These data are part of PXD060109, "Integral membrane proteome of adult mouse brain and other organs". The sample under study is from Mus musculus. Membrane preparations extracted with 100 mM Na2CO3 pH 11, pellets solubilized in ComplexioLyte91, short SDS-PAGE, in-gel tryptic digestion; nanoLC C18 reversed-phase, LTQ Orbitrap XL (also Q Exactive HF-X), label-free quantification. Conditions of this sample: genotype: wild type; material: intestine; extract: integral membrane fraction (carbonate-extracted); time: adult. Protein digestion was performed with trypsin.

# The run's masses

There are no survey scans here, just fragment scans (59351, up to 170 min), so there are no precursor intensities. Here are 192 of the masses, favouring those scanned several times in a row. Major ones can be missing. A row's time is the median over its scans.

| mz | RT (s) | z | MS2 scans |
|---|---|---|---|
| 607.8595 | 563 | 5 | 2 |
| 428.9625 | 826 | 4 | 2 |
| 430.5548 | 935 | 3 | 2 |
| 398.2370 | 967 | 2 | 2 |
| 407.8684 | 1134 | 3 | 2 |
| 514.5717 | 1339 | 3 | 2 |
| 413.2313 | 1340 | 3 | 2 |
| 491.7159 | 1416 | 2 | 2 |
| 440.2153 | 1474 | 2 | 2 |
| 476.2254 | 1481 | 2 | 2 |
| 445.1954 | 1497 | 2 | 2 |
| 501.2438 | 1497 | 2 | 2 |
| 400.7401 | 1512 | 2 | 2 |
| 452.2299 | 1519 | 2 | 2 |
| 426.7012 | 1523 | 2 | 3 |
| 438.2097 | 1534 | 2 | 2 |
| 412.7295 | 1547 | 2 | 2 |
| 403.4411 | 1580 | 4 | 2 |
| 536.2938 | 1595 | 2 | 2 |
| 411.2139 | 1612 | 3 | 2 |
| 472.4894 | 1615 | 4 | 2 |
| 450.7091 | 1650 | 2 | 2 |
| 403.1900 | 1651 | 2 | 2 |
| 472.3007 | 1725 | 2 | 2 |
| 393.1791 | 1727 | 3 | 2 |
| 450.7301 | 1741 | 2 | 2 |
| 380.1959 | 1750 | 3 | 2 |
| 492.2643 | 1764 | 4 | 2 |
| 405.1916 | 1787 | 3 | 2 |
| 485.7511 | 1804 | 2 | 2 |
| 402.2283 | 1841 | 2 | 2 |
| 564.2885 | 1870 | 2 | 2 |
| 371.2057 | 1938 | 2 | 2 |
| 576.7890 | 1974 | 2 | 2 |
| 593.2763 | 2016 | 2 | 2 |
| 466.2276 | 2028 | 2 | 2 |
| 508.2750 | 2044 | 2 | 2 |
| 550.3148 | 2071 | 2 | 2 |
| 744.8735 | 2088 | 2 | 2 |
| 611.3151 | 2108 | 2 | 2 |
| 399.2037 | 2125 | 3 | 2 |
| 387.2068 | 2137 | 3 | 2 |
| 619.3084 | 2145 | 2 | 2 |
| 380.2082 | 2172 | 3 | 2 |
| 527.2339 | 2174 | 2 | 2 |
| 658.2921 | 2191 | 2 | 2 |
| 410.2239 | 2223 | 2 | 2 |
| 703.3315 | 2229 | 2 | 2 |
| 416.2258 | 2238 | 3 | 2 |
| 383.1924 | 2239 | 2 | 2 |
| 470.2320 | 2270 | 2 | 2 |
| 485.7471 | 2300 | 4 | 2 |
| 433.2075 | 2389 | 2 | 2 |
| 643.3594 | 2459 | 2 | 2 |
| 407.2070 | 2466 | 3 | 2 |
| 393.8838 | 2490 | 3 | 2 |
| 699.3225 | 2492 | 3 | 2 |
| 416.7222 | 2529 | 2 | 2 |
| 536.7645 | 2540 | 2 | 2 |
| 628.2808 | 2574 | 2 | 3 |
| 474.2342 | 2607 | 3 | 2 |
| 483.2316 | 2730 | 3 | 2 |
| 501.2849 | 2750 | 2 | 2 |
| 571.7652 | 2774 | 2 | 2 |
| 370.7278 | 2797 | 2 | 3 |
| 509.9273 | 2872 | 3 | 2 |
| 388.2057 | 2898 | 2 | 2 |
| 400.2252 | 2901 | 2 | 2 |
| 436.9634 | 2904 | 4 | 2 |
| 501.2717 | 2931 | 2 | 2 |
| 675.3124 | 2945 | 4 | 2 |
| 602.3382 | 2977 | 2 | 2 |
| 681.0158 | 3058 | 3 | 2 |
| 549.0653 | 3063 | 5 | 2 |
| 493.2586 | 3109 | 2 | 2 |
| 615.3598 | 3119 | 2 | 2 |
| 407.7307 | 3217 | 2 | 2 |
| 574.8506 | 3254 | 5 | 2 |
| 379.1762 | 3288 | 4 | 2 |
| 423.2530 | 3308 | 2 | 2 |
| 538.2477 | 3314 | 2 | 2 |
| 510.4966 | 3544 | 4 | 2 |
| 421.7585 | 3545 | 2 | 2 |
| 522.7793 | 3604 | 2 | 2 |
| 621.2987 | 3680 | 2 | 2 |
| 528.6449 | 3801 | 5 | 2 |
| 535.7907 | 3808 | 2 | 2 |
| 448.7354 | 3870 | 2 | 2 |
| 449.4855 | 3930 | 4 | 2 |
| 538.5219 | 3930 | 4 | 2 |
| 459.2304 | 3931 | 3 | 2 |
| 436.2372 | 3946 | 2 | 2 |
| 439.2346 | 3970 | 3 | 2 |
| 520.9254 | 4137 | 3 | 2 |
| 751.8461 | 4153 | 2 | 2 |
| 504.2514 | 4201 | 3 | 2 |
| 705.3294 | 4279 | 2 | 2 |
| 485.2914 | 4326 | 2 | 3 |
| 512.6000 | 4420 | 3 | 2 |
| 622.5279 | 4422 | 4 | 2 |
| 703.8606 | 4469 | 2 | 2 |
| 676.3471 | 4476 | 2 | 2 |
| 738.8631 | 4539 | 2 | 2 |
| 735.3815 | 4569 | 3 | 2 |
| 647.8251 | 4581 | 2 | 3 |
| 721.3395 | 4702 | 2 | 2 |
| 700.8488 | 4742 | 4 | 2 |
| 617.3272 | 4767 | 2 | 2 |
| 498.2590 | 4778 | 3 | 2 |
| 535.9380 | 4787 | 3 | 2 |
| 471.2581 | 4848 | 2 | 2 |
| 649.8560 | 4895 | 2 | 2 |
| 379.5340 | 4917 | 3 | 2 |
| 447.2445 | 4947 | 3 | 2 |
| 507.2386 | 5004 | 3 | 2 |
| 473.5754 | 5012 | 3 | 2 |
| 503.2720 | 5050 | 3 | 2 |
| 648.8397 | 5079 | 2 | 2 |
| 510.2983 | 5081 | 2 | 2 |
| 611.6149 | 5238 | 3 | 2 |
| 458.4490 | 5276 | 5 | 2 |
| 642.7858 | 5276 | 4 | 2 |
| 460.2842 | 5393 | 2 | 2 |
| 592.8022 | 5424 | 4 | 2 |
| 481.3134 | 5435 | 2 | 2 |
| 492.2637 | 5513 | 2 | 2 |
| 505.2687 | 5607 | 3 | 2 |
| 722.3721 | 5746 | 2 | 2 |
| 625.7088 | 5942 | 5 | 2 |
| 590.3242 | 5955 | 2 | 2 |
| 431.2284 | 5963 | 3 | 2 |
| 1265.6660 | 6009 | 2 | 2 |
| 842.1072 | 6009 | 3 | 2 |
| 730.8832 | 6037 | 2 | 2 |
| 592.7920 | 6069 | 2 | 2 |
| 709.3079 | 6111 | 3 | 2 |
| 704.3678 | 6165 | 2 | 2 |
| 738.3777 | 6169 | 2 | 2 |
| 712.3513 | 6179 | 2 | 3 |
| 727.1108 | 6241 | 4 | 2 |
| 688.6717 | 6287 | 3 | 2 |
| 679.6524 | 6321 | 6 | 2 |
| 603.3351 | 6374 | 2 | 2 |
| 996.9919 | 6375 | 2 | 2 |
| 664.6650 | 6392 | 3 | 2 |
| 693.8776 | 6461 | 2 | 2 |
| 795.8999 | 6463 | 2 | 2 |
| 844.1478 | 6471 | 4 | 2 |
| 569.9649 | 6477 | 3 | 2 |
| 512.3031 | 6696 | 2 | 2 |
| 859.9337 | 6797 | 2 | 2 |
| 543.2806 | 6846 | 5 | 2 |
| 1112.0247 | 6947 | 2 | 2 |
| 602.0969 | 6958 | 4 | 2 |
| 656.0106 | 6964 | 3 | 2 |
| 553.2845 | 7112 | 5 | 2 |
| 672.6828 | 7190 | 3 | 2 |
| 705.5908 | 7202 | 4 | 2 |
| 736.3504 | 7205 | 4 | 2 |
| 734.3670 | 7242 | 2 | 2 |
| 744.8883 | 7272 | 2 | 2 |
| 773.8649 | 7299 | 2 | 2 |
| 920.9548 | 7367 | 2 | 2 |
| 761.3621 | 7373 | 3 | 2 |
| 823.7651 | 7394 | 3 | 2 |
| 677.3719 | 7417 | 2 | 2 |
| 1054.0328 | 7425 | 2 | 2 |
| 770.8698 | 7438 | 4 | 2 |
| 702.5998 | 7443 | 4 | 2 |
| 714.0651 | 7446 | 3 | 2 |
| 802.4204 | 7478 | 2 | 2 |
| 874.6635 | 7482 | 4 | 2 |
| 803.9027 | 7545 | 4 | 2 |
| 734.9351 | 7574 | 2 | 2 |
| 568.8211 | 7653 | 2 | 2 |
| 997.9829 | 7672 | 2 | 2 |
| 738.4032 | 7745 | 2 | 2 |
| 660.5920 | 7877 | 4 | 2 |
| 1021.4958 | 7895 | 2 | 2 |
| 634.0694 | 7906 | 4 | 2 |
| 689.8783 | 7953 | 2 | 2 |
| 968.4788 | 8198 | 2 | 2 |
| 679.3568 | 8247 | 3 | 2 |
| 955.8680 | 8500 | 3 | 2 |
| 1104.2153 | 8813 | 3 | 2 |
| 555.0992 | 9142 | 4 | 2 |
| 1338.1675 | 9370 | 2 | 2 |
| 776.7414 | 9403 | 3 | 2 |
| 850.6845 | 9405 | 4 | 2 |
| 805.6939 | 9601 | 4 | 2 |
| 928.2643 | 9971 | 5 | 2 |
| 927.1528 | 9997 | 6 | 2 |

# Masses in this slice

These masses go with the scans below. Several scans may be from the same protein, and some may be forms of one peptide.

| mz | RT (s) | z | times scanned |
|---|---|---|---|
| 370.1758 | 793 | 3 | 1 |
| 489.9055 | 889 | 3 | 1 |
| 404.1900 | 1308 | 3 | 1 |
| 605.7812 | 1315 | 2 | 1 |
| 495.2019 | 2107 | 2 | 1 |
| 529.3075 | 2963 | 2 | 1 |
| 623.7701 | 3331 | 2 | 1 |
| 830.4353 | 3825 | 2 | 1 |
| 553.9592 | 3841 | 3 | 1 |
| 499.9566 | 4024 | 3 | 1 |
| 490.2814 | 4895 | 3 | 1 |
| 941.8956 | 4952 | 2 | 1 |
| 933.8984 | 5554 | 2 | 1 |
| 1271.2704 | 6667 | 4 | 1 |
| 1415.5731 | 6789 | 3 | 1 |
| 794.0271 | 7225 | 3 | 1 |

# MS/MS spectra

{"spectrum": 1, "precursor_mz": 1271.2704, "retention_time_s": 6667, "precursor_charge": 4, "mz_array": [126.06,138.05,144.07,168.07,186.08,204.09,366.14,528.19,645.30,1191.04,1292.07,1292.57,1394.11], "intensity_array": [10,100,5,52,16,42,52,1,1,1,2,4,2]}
Peptide call: unassigned

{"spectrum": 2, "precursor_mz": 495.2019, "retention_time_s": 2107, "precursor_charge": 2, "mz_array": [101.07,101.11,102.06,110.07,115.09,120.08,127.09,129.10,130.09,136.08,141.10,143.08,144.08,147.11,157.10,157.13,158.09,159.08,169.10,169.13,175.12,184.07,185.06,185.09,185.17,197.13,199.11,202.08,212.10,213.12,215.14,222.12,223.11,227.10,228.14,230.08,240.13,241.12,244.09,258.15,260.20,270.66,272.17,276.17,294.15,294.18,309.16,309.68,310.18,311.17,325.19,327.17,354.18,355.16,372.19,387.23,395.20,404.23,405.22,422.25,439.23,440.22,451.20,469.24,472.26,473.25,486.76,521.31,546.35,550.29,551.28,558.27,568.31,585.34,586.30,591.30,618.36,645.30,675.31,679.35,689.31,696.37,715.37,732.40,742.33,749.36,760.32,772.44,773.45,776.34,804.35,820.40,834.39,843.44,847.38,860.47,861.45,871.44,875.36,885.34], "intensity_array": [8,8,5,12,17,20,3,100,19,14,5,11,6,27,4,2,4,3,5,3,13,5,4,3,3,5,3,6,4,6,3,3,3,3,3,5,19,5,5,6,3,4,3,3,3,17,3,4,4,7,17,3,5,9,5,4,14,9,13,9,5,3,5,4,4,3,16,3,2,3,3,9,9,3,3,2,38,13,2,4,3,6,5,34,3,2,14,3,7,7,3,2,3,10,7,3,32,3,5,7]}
Peptide call: NDDSYGYR [90%]
Ion assignments:
136.08 imm Y
158.09 y1-NH3
175.12 y1
202.08 a2
230.08 b2
395.20 y3
558.27 y4
645.30 y5
742.33 y6-H2O
760.32 y6
875.36 y7

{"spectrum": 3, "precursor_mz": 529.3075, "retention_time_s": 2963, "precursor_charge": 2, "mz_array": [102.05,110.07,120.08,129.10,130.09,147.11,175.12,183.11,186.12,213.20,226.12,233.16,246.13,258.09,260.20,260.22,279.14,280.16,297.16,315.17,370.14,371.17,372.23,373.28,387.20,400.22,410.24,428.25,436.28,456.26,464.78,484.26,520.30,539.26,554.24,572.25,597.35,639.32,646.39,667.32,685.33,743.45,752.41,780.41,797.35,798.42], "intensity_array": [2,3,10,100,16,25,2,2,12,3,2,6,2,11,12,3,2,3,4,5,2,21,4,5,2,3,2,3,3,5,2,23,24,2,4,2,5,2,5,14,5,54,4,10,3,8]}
Peptide call: EGKPC(cam)IIIK [99%]
Ion assignments:
102.05 a1
129.10 y1-H2O
130.09 y1-NH3
147.11 y1
186.12 int GK
258.09 int PC(cam)
260.20 y2
297.16 b3-H2O
315.17 b3
371.17 int PC(cam)I
372.23 y6^2
373.28 y3
387.20 int C(cam)II
436.28 y7^2
464.78 y8^2
484.26 int PC(cam)II
520.30 prec-H2O^2
554.24 b5-H2O
572.25 b5
646.39 y5
667.32 b6-H2O
685.33 b6
743.45 y6
780.41 b7-H2O
798.42 b7

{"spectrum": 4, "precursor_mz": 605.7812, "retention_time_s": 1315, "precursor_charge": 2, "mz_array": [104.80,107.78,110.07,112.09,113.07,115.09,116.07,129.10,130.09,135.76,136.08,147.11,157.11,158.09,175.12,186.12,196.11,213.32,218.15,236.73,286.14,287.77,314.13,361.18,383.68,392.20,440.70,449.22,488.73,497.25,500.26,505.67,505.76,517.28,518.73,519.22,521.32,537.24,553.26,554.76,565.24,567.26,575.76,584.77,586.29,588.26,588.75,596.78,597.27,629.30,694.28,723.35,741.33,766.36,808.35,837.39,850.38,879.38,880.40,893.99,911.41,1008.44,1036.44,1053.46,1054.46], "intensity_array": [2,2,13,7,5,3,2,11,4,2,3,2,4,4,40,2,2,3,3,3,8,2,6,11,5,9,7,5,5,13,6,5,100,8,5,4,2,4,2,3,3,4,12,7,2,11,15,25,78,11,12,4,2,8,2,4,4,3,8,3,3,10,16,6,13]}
Peptide call: (fo)-GDINHERGER [85%]; else other [15%]
Ion assignments:
110.07 imm H
112.09 imm R-NH3
157.11 y1-H2O
158.09 y1-NH3
175.12 y1
286.14 a3
314.13 b3
361.18 y3
383.68 y6-NH3^2
392.20 y6^2
440.70 y7-NH3^2
449.22 y7^2
497.25 y8-NH3^2
500.26 y4-NH3
505.76 y8^2
517.28 y4
518.73 b9^2
537.24 a5
554.76 y9-NH3^2
565.24 b5
596.78 prec-H2O^2
597.27 prec-NH3^2
629.30 y5-NH3
694.28 b6
766.36 y6-NH3
850.38 b7
880.40 y7-NH3
1008.44 a9
1036.44 b9

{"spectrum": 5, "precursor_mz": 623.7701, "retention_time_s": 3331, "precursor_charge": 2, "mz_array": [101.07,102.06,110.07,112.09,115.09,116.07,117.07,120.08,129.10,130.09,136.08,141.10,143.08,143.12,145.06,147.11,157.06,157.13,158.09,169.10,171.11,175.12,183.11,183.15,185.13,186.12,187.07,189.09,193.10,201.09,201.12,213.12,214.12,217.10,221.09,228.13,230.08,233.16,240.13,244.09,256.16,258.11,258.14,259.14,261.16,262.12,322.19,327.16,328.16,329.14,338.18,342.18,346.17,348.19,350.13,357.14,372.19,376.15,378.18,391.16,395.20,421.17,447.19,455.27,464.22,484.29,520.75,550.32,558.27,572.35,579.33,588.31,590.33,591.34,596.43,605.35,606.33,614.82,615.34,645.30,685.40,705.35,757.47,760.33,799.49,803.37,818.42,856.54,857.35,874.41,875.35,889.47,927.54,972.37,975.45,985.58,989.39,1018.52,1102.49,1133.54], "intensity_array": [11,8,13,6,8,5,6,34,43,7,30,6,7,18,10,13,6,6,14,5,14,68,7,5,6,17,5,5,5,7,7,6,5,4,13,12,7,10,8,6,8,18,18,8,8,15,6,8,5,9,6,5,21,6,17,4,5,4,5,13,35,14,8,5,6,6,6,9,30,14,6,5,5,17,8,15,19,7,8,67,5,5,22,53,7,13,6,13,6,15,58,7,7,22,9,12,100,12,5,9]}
Relative to scan 2, the neutral mass is about 257.14 Da heavier. Shared peaks include that scan's y1, y3, y4, y5, y6 and y7.
Peptide call: SGLNDDSYGYR [99%]
Ion assignments:
112.09 imm R-NH3
117.07 a2
136.08 imm Y
143.12 int GL-CO
145.06 b2
158.09 y1-NH3
171.11 int GL
175.12 y1
193.10 int YG-CO
221.09 int YG
228.13 int LN
230.08 int ND
240.13 b3-H2O
258.14 b3
338.18 y2
372.19 b4
378.18 y3-NH3
395.20 y3
558.27 y4
645.30 y5
760.33 y6
857.35 y7-H2O
875.35 y7
972.37 y8-NH3
989.39 y8

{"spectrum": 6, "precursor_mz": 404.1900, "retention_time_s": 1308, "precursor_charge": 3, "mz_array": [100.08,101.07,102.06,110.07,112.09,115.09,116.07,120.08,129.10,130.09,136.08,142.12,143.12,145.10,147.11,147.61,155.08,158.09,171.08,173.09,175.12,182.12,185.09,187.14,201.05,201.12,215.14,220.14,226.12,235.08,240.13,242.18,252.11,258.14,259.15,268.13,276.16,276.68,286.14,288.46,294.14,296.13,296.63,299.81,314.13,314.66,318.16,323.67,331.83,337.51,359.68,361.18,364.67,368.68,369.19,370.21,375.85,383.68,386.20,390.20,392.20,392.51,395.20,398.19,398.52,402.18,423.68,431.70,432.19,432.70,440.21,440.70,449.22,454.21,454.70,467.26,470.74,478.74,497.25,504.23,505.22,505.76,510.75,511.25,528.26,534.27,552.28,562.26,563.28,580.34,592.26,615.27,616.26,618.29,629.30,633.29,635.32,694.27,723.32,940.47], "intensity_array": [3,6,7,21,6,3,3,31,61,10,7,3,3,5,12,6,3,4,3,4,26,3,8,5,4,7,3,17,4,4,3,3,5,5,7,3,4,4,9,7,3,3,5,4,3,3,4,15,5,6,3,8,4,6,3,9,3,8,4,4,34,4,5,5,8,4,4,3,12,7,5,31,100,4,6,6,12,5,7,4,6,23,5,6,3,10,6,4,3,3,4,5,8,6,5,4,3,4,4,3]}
The same neutral mass as scan 4, at another charge and at about the same time. Shared peaks include scan 4's b3, b6, y1, y3, y6^2, y7^2 and y8^2.
Peptide call: (fo)-GDINHERGER [85%]; else other [15%]
Ion assignments:
102.06 imm E
110.07 imm H
112.09 imm R-NH3
158.09 y1-NH3
175.12 y1
201.05 b2
252.11 int NH
259.15 y4^2
286.14 a3
299.81 y7^3
314.13 b3
314.66 y5-H2O^2
323.67 y5^2
337.51 y8^3
361.18 y3
375.85 y9^3
383.68 y6-NH3^2
392.20 y6^2
398.19 prec-H2O^3
398.52 prec-NH3^3
440.21 y7-H2O^2
440.70 y7-NH3^2
449.22 y7^2
454.21 b8^2
497.25 y8-NH3^2
505.76 y8^2
563.28 y9^2
629.30 y5-NH3
694.27 b6

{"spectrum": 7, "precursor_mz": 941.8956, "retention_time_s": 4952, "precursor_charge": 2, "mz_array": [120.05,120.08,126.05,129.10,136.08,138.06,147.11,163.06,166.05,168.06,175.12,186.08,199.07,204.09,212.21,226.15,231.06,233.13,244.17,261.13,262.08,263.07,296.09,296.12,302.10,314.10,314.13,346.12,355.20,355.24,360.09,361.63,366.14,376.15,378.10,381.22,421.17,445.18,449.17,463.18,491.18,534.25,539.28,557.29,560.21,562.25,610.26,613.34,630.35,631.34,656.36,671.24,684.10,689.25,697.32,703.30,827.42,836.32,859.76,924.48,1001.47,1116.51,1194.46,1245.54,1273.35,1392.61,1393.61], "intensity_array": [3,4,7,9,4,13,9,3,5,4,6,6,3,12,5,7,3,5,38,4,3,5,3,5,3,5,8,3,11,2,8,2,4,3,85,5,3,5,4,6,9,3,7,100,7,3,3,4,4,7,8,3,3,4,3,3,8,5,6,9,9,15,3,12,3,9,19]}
Peptide call: DDM(ox)IFEDC(pam)GNVPSEPK [90%]
Ion assignments:
120.08 imm F
129.10 y1-H2O
147.11 y1
226.15 y2-H2O
231.06 b2
233.13 int M(ox)I-CO
244.17 y2
261.13 int M(ox)I
263.07 int DM(ox)
296.12 int PSE-H2O
314.10 b3-CH4SO
314.13 int PSE
346.12 int C(pam)GN
355.20 y3-H2O
360.09 b3-H2O
378.10 b3
445.18 int C(pam)GNV
463.18 a4
491.18 b4
539.28 y5-H2O
557.29 y5
656.36 y6
703.30 b6-CH4SO
827.42 y8
1001.47 y9
1116.51 y10
1245.54 y11
1392.61 y12

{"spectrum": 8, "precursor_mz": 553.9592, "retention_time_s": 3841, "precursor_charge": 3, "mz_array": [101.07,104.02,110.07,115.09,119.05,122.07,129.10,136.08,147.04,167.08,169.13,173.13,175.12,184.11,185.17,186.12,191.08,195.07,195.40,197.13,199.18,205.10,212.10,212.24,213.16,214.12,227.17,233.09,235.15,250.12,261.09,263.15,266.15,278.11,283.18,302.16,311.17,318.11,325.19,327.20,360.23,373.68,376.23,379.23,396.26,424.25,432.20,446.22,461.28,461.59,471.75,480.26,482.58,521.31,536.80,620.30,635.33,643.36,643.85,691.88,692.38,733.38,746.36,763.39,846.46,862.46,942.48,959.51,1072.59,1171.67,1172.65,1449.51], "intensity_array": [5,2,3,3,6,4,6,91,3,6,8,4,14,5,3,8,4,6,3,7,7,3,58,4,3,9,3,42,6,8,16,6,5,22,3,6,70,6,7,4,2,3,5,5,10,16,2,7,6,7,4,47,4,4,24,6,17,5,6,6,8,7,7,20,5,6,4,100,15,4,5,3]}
Peptide call: YNPNVLPVQC(pam)TGKR [90%]
Ion assignments:
101.07 imm Q
136.08 imm Y
169.13 int PV-CO
175.12 y1
184.11 int NP-CO
186.12 int GK
197.13 int PV
212.10 int NP
214.12 int NV
250.12 a2
261.09 b2-NH3
278.11 b2
311.17 int PNV
325.19 int PVQ
327.20 int NVL
360.23 y3
373.68 y6-NH3^2
424.25 int PNVL
461.28 y4
461.59 y12^3
471.75 y8-NH3^2
480.26 y8^2
521.31 int PNVLP
536.80 y9^2
635.33 y5
643.36 y11^2
691.88 y12^2
692.38 y12^2 13C
746.36 y6-NH3
763.39 y6
862.46 y7
942.48 y8-NH3
959.51 y8
1072.59 y9
1171.67 y10

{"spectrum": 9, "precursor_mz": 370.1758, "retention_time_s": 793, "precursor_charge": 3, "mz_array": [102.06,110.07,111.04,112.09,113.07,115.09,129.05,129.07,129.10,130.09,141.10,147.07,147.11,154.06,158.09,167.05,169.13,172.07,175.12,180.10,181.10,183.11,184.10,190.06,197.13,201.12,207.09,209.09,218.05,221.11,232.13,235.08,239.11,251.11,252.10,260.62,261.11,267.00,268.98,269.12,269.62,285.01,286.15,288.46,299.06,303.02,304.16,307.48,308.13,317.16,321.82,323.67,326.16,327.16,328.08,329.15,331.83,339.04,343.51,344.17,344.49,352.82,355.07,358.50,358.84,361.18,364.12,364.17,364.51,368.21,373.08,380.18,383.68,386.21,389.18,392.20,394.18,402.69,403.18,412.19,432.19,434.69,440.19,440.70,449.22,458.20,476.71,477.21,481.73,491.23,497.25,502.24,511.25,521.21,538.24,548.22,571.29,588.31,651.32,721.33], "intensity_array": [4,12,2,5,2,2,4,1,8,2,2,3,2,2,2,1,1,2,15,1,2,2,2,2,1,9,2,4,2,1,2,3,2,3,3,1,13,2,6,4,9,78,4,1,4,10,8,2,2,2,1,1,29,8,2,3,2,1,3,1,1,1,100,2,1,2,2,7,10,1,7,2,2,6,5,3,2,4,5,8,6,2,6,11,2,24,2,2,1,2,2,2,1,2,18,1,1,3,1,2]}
Peptide call: ERGDIN(-nh3)HER [90%]
Ion assignments:
102.06 a1
110.07 imm H
112.09 imm R-NH3
158.09 y1-NH3
175.12 y1
221.11 y3^2
260.62 y4-H2O^2
261.11 y4-NH3^2
269.12 b2-NH3
269.62 y4^2
286.15 b2
304.16 y2
317.16 y5-H2O^2
326.16 y5^2
327.16 y8^3
329.15 int RGD
364.12 int N(-nh3)HE
364.17 prec-H2O^3
364.51 prec-NH3^3
383.68 y6^2
394.18 b7-H2O^2
403.18 b7^2
412.19 y7^2
440.19 b4-H2O
458.20 b4
477.21 int IN(-nh3)HE
481.73 y8-NH3^2
521.21 y4-NH3
538.24 y4
571.29 b5
651.32 y5

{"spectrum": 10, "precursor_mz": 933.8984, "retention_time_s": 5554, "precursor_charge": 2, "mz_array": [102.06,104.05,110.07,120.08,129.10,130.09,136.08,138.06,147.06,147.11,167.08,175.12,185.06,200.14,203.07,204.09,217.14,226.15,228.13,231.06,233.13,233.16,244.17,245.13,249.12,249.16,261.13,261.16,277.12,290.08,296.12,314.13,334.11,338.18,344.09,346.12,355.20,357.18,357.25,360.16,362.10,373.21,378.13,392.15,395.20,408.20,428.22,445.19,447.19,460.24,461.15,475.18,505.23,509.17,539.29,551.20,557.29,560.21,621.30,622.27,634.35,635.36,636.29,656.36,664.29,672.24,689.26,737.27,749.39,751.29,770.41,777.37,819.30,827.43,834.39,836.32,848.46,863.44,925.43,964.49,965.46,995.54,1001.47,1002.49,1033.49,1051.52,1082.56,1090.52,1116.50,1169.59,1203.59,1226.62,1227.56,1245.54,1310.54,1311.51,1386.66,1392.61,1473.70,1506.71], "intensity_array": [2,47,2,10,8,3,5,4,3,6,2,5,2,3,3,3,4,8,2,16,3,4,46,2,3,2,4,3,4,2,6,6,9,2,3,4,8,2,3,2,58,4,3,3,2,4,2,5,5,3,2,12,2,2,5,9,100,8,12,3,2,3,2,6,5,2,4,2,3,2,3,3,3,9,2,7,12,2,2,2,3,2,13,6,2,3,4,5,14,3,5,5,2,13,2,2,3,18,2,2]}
Compared with scan 7, the neutral mass is about 15.99 Da lighter. Recurring here: scan 7's y2, y5, y6, y8, y9, y10, y11 and y12. Moved by the same mass: that scan's b3 to 362.10, b4 to 475.18.
Peptide call: DDMIFEDC(pam)GNVPSEPK [90%]
Ion assignments:
102.06 imm E
104.05 imm M
120.08 imm F
129.10 y1-H2O
130.09 y1-NH3
147.11 y1
203.07 a2
217.14 int MI-CO
226.15 y2-H2O
231.06 b2
233.16 int IF-CO
244.17 y2
245.13 int MI
249.12 int FE-CO
261.16 int IF
277.12 int FE
290.08 int DC(pam)
296.12 int PSE-H2O
314.13 int PSE
334.11 a3
344.09 b3-H2O
346.12 int C(pam)GN
355.20 y3-H2O
360.16 int DMI
362.10 b3
373.21 y3
392.15 int FED
445.19 int C(pam)GNV
447.19 a4
460.24 y4
461.15 int DC(pam)GN
475.18 b4
505.23 int IFED
539.29 y5-H2O
557.29 y5
656.36 y6
751.29 b6
770.41 y7
827.43 y8
1001.47 y9
1116.50 y10
1245.54 y11
1392.61 y12

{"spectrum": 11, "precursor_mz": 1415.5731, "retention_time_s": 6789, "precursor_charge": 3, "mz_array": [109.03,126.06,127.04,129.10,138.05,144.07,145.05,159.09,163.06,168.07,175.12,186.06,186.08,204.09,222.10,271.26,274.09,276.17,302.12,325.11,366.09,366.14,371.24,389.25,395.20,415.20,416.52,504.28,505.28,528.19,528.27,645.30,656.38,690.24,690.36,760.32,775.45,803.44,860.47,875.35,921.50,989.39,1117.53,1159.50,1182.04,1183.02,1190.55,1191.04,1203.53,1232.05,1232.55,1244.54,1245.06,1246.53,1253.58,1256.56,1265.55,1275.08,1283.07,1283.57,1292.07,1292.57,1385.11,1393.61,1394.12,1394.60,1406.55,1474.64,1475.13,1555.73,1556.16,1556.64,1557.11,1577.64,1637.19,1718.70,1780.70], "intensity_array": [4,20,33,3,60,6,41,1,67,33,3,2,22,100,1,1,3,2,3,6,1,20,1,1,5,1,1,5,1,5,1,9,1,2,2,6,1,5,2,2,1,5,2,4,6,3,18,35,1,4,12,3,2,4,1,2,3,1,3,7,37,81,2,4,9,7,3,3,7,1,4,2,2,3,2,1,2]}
Peptide call: FKLDWLGN(HexNAc2Hex9)C(cam)SGLNDDSYGYR [90%]
Ion assignments:
138.05 HexNAc fragment oxonium
144.07 HexNAc fragment oxonium
159.09 imm W
168.07 HexNAc-2H2O oxonium
175.12 y1
186.08 HexNAc-H2O oxonium
204.09 HexNAc oxonium
276.17 b2
302.12 int DW
366.14 HexHexNAc oxonium
371.24 b3-H2O
389.25 b3
395.20 y3
415.20 int LDW
504.28 b4
528.19 Hex2HexNAc oxonium
645.30 y5
690.36 b5
760.32 y6
775.45 a6
803.44 b6
860.47 b7
875.35 y7
989.39 y8
1117.53 b9-NH3
1159.50 y10
1190.55 Y0^2
1246.53 y11
1292.07 Y1^2
1292.57 Y1^2 13C
1393.61 Y2^2
1406.55 y12
1474.64 Y3^2
1475.13 Y3^2 13C
1577.64 y14

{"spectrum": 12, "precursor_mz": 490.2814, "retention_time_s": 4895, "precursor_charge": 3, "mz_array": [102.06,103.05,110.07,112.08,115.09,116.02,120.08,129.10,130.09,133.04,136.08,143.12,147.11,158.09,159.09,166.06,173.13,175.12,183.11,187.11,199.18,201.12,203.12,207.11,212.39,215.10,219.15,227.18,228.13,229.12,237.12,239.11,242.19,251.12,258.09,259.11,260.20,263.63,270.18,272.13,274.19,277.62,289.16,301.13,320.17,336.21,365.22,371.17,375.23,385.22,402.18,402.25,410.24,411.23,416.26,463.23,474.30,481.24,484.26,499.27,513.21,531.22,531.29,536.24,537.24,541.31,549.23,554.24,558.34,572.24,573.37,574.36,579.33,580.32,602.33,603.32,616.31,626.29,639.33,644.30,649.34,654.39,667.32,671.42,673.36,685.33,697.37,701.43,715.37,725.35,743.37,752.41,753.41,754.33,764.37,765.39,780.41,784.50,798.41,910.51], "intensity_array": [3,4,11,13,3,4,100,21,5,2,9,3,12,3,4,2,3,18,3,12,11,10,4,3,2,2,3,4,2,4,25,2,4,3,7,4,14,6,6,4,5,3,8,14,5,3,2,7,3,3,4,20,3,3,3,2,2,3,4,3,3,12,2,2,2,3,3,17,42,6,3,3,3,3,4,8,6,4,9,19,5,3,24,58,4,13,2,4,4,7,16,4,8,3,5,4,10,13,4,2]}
Compared with scan 3, the neutral mass is about 411.22 Da heavier. The peaks in common include that scan's b5, b6 and b7. Moved by the same mass: that scan's y1 to 558.34 (y4 here), y2 to 671.42 (y5 here), y3 to 784.50 (y6 here).
Peptide call: EGKPC(cam)IIIK(fo)LNR [90%]
Ion assignments:
102.06 a1
133.04 imm C(cam)
158.09 y1-NH3
175.12 y1
272.13 y2-NH3
277.62 b5-H2O^2
289.16 y2
336.21 y5^2
371.17 int PC(cam)I
385.22 y3-NH3
402.25 y3
499.27 int KPC(cam)I
541.31 y4-NH3
554.24 b5-H2O
558.34 y4
572.24 b5
654.39 y5-NH3
667.32 b6-H2O
671.42 y5
685.33 b6
780.41 b7-H2O
784.50 y6
798.41 b7

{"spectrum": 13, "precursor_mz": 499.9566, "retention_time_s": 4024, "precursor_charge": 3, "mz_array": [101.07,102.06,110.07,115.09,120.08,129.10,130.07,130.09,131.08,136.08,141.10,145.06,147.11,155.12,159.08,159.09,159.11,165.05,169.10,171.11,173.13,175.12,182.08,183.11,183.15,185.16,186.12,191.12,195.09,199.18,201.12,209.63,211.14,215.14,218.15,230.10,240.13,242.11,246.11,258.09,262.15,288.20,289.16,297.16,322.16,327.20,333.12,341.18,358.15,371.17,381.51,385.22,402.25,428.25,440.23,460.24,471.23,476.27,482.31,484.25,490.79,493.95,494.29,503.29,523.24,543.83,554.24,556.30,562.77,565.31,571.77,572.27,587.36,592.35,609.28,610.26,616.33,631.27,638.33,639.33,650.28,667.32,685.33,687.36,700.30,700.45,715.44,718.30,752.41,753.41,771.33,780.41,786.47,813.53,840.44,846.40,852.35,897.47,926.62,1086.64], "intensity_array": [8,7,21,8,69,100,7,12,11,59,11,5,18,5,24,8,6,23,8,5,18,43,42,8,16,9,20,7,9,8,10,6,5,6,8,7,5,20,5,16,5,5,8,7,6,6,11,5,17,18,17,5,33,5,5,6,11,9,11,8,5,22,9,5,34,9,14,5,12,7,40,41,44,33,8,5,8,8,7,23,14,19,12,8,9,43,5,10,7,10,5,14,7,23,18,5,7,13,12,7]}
Compared with scan 12, the neutral mass is about 29.03 Da heavier. The peaks in common include that scan's b6, y1, y2 and y3. Moved by the same mass: scan 12's y4 to 587.36, y5 to 700.45, y6 to 813.53.
Peptide call: EGKPC(cam)IIIK(cam)LNR [90%]
Ion assignments:
102.06 a1
159.08 a2
175.12 y1
289.16 y2
297.16 b3-H2O
371.17 int PC(cam)I
385.22 y3-NH3
402.25 y3
493.95 prec-H2O^3
543.83 y8^2
554.24 b5-H2O
587.36 y4
592.35 y9^2
667.32 b6-H2O
685.33 b6
700.45 y5
780.41 b7-H2O
813.53 y6
926.62 y7
1086.64 y8

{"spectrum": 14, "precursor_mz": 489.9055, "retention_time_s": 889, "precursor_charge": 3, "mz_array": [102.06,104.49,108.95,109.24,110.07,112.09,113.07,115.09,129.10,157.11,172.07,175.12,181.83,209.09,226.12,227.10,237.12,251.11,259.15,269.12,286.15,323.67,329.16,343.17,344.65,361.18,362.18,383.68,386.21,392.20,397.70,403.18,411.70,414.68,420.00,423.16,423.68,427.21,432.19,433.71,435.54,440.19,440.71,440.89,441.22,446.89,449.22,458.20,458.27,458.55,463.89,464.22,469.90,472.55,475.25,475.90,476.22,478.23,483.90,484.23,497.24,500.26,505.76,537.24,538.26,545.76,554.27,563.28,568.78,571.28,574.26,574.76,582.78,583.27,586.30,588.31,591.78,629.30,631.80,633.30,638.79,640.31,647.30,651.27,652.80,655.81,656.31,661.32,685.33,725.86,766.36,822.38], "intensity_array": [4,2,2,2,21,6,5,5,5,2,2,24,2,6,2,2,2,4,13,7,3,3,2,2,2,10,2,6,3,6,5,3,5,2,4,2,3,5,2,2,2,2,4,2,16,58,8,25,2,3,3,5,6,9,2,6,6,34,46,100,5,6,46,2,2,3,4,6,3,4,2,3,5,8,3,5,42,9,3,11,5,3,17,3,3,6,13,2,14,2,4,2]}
Against scan 6, this peptide measures about 257.15 Da heavier. Shared peaks include scan 6's y1, y3, y4^2, y5^2, y6^2, y7^2, y8^2 and y9^2. Shifted by that mass, divided by the ion's charge: scan 6's b2 to 458.20 (b4 here), b3 to 571.28 (b5 here), b8^2 to 582.78 (b10^2 here).
Peptide call: ERGDINHERGER [99%]
Ion assignments:
102.06 a1
110.07 imm H
112.09 imm R-NH3
157.11 y1-H2O
175.12 y1
259.15 y4^2
269.12 b2-NH3
286.15 b2
323.67 y5^2
329.16 int RGD
343.17 b3
361.18 y3
383.68 y6-NH3^2
392.20 y6^2
403.18 b7-NH3^2
411.70 b7^2
440.19 b4-H2O
440.71 y7-NH3^2
446.89 y11^3
449.22 y7^2
458.20 b4
476.22 b8^2
483.90 prec-H2O^3
484.23 prec-NH3^3
497.24 y8-NH3^2
500.26 y4-NH3
505.76 y8^2
545.76 b9-NH3^2
554.27 b9^2
563.28 y9^2
571.28 b5
574.26 b10-NH3^2
574.76 b10-NH3^2 13C
582.78 b10^2
583.27 y10-NH3^2
591.78 y10^2
629.30 y5-NH3
638.79 b11-NH3^2
647.30 b11^2
661.32 y11-NH3^2
685.33 b6
766.36 y6-NH3
822.38 b7

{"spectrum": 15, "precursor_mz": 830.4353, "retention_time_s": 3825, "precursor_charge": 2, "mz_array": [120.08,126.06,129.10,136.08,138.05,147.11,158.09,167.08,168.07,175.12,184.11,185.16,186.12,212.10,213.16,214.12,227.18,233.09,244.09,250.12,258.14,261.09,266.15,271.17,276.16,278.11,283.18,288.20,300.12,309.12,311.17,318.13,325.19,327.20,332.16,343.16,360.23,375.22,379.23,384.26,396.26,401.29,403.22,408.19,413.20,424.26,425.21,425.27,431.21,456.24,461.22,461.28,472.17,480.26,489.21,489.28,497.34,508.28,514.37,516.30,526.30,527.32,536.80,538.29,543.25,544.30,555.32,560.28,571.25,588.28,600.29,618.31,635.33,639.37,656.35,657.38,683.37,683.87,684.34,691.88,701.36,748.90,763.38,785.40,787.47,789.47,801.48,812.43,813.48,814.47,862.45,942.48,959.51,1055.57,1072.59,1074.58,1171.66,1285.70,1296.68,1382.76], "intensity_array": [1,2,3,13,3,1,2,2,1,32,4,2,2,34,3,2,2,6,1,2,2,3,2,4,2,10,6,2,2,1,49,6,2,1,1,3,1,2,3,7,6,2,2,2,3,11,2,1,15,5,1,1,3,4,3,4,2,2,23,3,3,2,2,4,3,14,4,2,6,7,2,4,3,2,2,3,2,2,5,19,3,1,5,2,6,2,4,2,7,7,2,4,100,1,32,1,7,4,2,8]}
The same neutral mass as scan 8, at another charge and at about the same time. Recurring here: that scan's y6, y7, y8, y8^2, y9, y9^2, y10 and y12^2.
Peptide call: YNPNVLPVQC(pam)TGKR [90%]
Ion assignments:
136.08 imm Y
158.09 y1-NH3
175.12 y1
184.11 int NP-CO
185.16 int VL-CO
186.12 int GK
212.10 int NP
213.16 int VL
214.12 int NV
250.12 a2
261.09 b2-NH3
278.11 b2
311.17 int PNV
325.19 int PVQ
327.20 int NVL
360.23 y3
424.26 int PNVL
425.21 int NPNV
461.22 a4
461.28 y4
480.26 y8^2
489.21 b4
536.80 y9^2
571.25 b5-NH3
588.28 b5
618.31 y5-NH3
635.33 y5
683.37 y12-NH3^2
683.87 y12-NH3^2 13C
684.34 b6-NH3
691.88 y12^2
701.36 b6
748.90 y13^2
763.38 y6
862.45 y7
942.48 y8-NH3
959.51 y8
1055.57 y9-NH3
1072.59 y9
1171.66 y10
1285.70 y11
1382.76 y12

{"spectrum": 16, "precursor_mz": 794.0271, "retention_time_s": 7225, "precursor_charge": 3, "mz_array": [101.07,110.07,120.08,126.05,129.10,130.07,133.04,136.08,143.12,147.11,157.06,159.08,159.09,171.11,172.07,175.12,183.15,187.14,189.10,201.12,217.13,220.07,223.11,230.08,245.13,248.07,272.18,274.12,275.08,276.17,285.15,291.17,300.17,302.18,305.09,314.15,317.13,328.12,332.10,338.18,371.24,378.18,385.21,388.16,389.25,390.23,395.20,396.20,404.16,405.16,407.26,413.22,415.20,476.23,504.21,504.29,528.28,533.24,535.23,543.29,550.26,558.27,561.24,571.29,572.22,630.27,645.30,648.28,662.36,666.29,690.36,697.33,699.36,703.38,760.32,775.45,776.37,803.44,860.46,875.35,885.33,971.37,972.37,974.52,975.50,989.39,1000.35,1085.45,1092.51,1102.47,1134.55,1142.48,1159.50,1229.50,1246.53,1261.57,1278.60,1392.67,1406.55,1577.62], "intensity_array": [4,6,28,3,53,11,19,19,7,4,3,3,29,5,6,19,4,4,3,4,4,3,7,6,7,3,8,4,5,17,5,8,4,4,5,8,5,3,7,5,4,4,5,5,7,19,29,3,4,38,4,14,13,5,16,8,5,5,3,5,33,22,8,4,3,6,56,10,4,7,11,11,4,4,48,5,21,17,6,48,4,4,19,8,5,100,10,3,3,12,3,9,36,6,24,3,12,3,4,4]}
Compared with scan 5, the neutral mass is about 1133.53 Da heavier. Shared peaks include that scan's y1, y2, y3, y4, y5, y6, y7 and y8. Shifted by that mass: that scan's b2 to 1278.60 (b11 here).
Peptide call: FKLDWLGNC(cam)SGLNDDSYGYR [99%]
Ion assignments:
120.08 imm F
133.04 imm C(cam)
136.08 imm Y
143.12 int LG-CO
159.09 imm W
171.11 int LG
172.07 int GN
175.12 y1
220.07 int C(cam)S-CO
230.08 int ND
248.07 int C(cam)S
272.18 int WL-CO
275.08 int NC(cam)
276.17 b2
285.15 int LGN
300.17 int WL
305.09 int C(cam)SG
314.15 y5-H2O^2
332.10 int GNC(cam)
338.18 y2
371.24 b3-H2O
378.18 y3-NH3
389.25 b3
395.20 y3
415.20 int LDW
504.29 b4
528.28 int LDWL
558.27 y4
645.30 y5
662.36 a5
690.36 b5
760.32 y6
775.45 a6
803.44 b6
860.46 b7
875.35 y7
972.37 y8-NH3
974.52 b8
989.39 y8
1085.45 y9-NH3
1102.47 y9
1134.55 b9
1142.48 y10-NH3
1159.50 y10
1229.50 y11-NH3
1246.53 y11
1261.57 b11-NH3
1278.60 b11
1406.55 y12
1577.62 y14

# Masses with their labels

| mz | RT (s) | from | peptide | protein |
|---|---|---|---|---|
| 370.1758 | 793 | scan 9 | ERGDIN(-nh3)HER | Atp1b1 |
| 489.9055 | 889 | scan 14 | ERGDINHERGER | Atp1b1 |
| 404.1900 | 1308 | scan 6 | (fo)-GDINHERGER | Atp1b1 |
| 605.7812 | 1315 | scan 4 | (fo)-GDINHERGER | Atp1b1 |
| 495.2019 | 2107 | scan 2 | NDDSYGYR | Atp1b1 |
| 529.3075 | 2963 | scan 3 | EGKPC(cam)IIIK | Atp1b1 |
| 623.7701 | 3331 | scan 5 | SGLNDDSYGYR | Atp1b1 |
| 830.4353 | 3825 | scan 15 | YNPNVLPVQC(pam)TGKR | Atp1b1 |
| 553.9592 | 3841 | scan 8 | YNPNVLPVQC(pam)TGKR | Atp1b1 |
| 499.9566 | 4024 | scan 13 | EGKPC(cam)IIIK(cam)LNR | Atp1b1 |
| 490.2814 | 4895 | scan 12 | EGKPC(cam)IIIK(fo)LNR | Atp1b1 |
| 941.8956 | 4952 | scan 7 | DDM(ox)IFEDC(pam)GNVPSEPK | Atp1b1 |
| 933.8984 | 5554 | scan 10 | DDMIFEDC(pam)GNVPSEPK | Atp1b1 |
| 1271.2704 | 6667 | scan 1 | unknown | - |
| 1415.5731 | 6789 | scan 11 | FKLDWLGN(HexNAc2Hex9)C(cam)SGLNDDSYGYR | Atp1b1 |
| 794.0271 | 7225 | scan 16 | FKLDWLGNC(cam)SGLNDDSYGYR | Atp1b1 |

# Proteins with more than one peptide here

- Scans 2, 3, 4, 5, 6, 7, 8, 9, 10, 11, 12, 13, 14, 15 and 16: 10 peptides of Sodium/potassium-transporting ATPase subunit beta-1 (Atp1b1, P14094). These scans cover residues 119-146, 151-182 and 205-218 of its 304 residues.